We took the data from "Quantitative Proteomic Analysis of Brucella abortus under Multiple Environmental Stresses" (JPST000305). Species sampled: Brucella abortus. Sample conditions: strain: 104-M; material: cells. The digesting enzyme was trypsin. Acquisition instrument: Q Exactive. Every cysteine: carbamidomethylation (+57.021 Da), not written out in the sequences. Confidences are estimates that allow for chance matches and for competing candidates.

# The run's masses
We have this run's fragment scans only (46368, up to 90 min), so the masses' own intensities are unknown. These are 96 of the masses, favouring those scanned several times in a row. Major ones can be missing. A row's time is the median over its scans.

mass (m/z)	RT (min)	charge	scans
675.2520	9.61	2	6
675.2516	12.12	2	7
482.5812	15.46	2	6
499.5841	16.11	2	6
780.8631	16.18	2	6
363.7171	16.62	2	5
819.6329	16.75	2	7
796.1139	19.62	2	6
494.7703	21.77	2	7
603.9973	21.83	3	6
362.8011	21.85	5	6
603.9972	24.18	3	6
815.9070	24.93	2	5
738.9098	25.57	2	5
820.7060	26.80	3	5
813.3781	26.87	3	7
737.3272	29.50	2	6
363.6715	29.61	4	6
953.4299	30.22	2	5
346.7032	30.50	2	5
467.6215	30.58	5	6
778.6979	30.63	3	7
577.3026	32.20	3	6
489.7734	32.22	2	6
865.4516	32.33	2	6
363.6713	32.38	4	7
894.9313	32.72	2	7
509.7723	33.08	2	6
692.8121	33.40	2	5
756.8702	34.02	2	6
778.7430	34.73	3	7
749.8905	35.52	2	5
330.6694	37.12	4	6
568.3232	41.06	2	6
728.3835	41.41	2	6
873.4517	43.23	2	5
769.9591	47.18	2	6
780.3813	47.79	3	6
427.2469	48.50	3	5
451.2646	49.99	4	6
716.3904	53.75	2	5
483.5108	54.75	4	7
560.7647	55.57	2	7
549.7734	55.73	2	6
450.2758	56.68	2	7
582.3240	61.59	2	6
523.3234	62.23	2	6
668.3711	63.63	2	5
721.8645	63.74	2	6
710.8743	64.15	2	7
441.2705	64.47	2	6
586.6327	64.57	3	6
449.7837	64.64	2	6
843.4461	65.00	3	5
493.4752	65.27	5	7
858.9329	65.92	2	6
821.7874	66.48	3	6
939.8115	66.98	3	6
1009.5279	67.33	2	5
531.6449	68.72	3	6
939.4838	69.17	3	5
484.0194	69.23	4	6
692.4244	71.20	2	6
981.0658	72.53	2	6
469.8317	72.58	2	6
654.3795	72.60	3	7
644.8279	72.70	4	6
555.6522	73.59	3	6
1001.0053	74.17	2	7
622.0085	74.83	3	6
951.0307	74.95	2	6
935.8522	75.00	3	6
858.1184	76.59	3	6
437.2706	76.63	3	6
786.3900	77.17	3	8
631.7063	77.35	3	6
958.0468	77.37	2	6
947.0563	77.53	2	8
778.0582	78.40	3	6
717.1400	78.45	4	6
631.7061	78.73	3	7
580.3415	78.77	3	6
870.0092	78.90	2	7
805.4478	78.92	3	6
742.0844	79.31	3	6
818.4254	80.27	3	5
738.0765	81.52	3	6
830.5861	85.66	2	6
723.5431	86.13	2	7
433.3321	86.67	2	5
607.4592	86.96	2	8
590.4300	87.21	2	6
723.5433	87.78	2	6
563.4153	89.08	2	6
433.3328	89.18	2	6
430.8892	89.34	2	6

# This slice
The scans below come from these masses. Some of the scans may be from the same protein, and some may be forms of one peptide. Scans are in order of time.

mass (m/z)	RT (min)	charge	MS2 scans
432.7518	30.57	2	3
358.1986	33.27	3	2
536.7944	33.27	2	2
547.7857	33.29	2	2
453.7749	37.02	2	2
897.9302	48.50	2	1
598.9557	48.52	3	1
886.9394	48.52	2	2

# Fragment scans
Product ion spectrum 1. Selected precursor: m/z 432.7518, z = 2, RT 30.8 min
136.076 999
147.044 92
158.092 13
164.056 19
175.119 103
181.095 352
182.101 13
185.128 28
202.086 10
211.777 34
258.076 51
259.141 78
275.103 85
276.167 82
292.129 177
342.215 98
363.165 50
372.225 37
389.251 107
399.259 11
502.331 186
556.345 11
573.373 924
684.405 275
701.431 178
Putative IDs:
1) YQALITR, secure, 99%
Protein: Small ribosomal subunit protein uS15 (rpsO, P0C0Z5)
Marked peaks: 175.12 is y1, 276.17 is y2, 389.25 is y3, 502.33 is y4, 573.37 is y5, 701.43 is y6, 292.13 is b2, 363.17 is b3, 158.09 is y1-NH3, 259.14 is y2-NH3, 372.23 is y3-NH3, 556.35 is y5-NH3, 684.41 is y6-NH3, 342.22 is y6-H2O^2, 275.10 is b2-NH3, 185.13 is internal AL, 399.26 is internal ALIT, 136.08 is Imm-Y

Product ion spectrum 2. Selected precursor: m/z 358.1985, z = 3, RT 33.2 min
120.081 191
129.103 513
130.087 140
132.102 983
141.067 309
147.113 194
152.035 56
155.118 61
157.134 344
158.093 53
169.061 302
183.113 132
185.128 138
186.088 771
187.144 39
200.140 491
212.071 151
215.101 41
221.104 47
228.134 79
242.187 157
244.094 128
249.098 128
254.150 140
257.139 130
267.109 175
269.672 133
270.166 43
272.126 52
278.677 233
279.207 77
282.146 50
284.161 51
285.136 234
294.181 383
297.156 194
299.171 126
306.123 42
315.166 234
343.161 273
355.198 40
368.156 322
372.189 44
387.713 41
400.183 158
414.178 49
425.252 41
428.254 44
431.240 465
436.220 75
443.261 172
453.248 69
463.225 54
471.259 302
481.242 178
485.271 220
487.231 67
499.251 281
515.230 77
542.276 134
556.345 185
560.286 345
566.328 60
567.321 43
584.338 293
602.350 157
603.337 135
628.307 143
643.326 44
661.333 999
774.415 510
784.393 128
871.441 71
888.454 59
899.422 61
Putative IDs:
1) IANLTEHFK, secure, 99%
Protein: Small ribosomal subunit protein uS15 (rpsO, P0C0Z5)
Marked peaks: 147.11 is y1, 294.18 is y2, 431.24 is y3, 560.29 is y4, 661.33 is y5, 774.42 is y6, 387.71 is y6^2, 888.45 is y7, 185.13 is b2, 299.17 is b3, 129.10 is y1-H2O, 130.09 is y1-NH3, 542.28 is y4-H2O, 643.33 is y5-H2O, 436.22 is y7-NH3^2, 282.15 is b3-NH3, 157.13 is a2, 368.16 is internal TEH, 414.18 is internal EHF, 481.24 is internal LTEH, 120.08 is Imm-F

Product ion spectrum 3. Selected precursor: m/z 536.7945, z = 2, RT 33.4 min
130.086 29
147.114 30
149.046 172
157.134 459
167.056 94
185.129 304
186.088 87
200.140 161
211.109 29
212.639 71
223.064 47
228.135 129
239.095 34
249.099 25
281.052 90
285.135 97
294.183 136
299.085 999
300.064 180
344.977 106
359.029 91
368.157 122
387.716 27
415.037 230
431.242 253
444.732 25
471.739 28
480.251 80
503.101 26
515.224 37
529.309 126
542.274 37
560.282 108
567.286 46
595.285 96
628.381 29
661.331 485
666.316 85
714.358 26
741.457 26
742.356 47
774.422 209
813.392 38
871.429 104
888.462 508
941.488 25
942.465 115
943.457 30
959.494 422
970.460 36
The same neutral mass as scan 2, in a different charge state and at about the same time. The peaks in common include that scan's y1, y2, y3, y4, y5, y6, y6^2 and y7.
Putative IDs:
1) IANLTEHFK, secure, 99%
Protein: Small ribosomal subunit protein uS15 (rpsO, P0C0Z5)
Marked peaks: 147.11 is y1, 294.18 is y2, 431.24 is y3, 560.28 is y4, 661.33 is y5, 774.42 is y6, 387.72 is y6^2, 888.46 is y7, 444.73 is y7^2, 959.49 is y8, 480.25 is y8^2, 185.13 is b2, 130.09 is y1-NH3, 542.27 is y4-H2O, 871.43 is y7-NH3, 941.49 is y8-H2O, 942.47 is y8-NH3, 471.74 is y8-NH3^2, 157.13 is a2, 186.09 is internal AN, 200.14 is internal NL-CO, 228.14 is internal NL, 285.14 is internal HF, 368.16 is internal TEH, 515.22 is internal TEHF

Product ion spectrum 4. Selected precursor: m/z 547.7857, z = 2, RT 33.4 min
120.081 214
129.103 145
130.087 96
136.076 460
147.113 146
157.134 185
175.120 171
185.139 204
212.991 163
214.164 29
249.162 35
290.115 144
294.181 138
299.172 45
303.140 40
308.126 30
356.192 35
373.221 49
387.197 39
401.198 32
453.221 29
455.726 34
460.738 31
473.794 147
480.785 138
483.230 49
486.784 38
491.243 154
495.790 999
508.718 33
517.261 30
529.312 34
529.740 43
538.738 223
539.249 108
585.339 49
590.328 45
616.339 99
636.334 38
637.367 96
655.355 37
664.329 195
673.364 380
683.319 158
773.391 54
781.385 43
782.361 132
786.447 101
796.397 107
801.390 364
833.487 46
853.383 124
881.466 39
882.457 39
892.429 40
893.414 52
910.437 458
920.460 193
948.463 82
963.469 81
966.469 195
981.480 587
Compared with scan 3, the neutral mass is about 21.98 Da heavier. Recurring here: that scan's y1 and y2. Shifted by that mass, divided by the ion's charge: scan 3's y5 to 683.32, y6 to 796.40, y7 to 910.44, y7^2 to 455.73, y8 to 981.48.
Putative IDs:
1) IANLTEHFK with a sodium ion in place of a proton (+21.982 Da); the site is not settled, probable, 90%
Protein: Small ribosomal subunit protein uS15 (rpsO, P0C0Z5)
Marked peaks: 147.11 is y1, 294.18 is y2, 683.32 is y5, 796.40 is y6, 910.44 is y7, 455.73 is y7^2, 981.48 is y8, 491.24 is y8^2, 299.17 is b3, 664.33 is b6, 801.39 is b7, 401.20 is b7^2, 948.46 is b8, 129.10 is y1-H2O, 130.09 is y1-NH3, 892.43 is y7-H2O, 893.41 is y7-NH3, 963.47 is y8-H2O, 157.13 is a2, 636.33 is a6, 773.39 is a7, 920.46 is a8, 120.08 is Imm-F

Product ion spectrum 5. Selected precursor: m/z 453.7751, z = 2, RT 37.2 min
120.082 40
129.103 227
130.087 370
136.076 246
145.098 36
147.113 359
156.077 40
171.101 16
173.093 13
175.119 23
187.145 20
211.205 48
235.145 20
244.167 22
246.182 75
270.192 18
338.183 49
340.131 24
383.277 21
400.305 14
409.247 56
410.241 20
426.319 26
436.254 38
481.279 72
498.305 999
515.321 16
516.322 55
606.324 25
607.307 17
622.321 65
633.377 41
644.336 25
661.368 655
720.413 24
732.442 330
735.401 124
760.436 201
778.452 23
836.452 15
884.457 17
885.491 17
Putative IDs:
1) RLLDYVK, secure, 99%
Protein: Small ribosomal subunit protein uS15 (rpsO, P0C0Z5)
Marked peaks: 147.11 is y1, 246.18 is y2, 409.25 is y3, 270.19 is b2, 383.28 is b3, 498.31 is b4, 661.37 is b5, 760.44 is b6, 129.10 is y1-H2O, 130.09 is y1-NH3, 481.28 is b4-NH3, 644.34 is b5-NH3, 633.38 is a5, 732.44 is a6, 136.08 is Imm-Y

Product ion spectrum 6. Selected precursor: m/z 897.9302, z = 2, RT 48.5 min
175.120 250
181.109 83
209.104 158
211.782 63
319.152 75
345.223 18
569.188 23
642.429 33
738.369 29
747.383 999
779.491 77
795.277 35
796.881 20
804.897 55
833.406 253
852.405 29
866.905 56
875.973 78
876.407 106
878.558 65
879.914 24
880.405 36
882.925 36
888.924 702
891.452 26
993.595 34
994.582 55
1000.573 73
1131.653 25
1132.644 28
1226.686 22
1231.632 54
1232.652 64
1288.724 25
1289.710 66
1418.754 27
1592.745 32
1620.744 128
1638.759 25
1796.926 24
Putative IDs: none found

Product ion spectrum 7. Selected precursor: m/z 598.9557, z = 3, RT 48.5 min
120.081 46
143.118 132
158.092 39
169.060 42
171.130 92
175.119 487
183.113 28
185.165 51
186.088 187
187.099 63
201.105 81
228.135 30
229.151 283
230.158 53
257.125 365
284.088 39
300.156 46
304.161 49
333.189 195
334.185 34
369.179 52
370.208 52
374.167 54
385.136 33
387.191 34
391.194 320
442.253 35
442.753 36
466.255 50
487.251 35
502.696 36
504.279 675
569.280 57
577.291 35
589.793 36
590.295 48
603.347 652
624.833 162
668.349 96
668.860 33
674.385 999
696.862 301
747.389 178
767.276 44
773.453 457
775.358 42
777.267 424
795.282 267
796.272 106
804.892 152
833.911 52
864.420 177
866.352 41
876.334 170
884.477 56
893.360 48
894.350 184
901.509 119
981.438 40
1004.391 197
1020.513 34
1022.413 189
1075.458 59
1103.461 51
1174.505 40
Putative IDs:
1) EGDTGSPEVQVAVLSER with a sodium ion in place of a proton (+21.982 Da); the site is not settled, probable, 90%
Protein: Small ribosomal subunit protein uS15 (rpsO, P0C0Z5)
Marked peaks: 175.12 is y1, 304.16 is y2, 391.19 is y3, 504.28 is y4, 603.35 is y5, 674.39 is y6, 773.45 is y7, 901.51 is y8, 624.83 is y11^2, 668.35 is y12^2, 696.86 is y13^2, 747.39 is y14^2, 804.89 is y15^2, 795.28 is b8, 894.35 is b9, 1022.41 is b10, 158.09 is y1-NH3, 374.17 is y3-NH3, 487.25 is y4-NH3, 884.48 is y8-NH3, 442.25 is y8-H2O^2, 442.75 is y8-NH3^2, 169.06 is b2-H2O, 284.09 is b3-H2O, 385.14 is b4-H2O, 777.27 is b8-H2O, 876.33 is b9-H2O, 1004.39 is b10-H2O, 1103.46 is b11-H2O, 1174.51 is b12-H2O, 866.35 is a9, 228.14 is internal VQ

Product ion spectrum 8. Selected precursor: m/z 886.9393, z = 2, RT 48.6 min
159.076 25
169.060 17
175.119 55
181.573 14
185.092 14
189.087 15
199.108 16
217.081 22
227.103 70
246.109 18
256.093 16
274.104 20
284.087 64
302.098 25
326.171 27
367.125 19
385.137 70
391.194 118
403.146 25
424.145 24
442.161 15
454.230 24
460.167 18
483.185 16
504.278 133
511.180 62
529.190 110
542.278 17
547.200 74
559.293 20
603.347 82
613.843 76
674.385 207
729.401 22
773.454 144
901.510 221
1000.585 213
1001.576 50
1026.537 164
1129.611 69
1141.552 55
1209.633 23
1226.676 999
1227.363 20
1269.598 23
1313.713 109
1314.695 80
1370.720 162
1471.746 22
Against scan 7, this peptide measures about 21.98 Da lighter. Shared peaks include scan 7's y1, y3, y4, y5, y6, y7 and y8. Moved by the same mass, divided by the ion's charge: that scan's y11^2 to 613.84.
Putative IDs:
1) EGDTGSPEVQVAVLSER, secure, 99%
Protein: Small ribosomal subunit protein uS15 (rpsO, P0C0Z5)
Marked peaks: 175.12 is y1, 391.19 is y3, 504.28 is y4, 603.35 is y5, 674.39 is y6, 773.45 is y7, 901.51 is y8, 1000.59 is y9, 1129.61 is y10, 1226.68 is y11, 613.84 is y11^2, 1313.71 is y12, 1370.72 is y13, 302.10 is b3, 403.15 is b4, 460.17 is b5, 547.20 is b6, 1269.60 is b13, 169.06 is b2-H2O, 284.09 is b3-H2O, 385.14 is b4-H2O, 442.16 is b5-H2O, 529.19 is b6-H2O, 159.08 is a2, 274.10 is a3, 185.09 is internal SP, 189.09 is internal DT-CO, 199.11 is internal PE-CO, 217.08 is internal DT, 227.10 is internal PE, 246.11 is internal TGS, 326.17 is internal PEV, 454.23 is internal PEVQ

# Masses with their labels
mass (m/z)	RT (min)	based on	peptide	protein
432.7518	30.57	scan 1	YQALITR	rpsO
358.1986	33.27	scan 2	IANLTEHFK	rpsO
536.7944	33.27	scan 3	IANLTEHFK	rpsO
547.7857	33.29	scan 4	IANLTEHFK + a sodium ion in place of a proton (+21.982 Da) (site open)	rpsO
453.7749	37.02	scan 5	RLLDYVK	rpsO
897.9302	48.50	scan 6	no label	-
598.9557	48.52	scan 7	EGDTGSPEVQVAVLSER and a sodium ion in place of a proton (+21.982 Da), position not fixed by the fragments	rpsO
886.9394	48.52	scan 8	EGDTGSPEVQVAVLSER	rpsO

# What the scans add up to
- Scans 1, 2, 3, 4, 5, 7 and 8: 4 peptides of Small ribosomal subunit protein uS15 (rpsO, P0C0Z5). These scans cover residues 19-44, 65-71 and 78-84 of its 89 residues.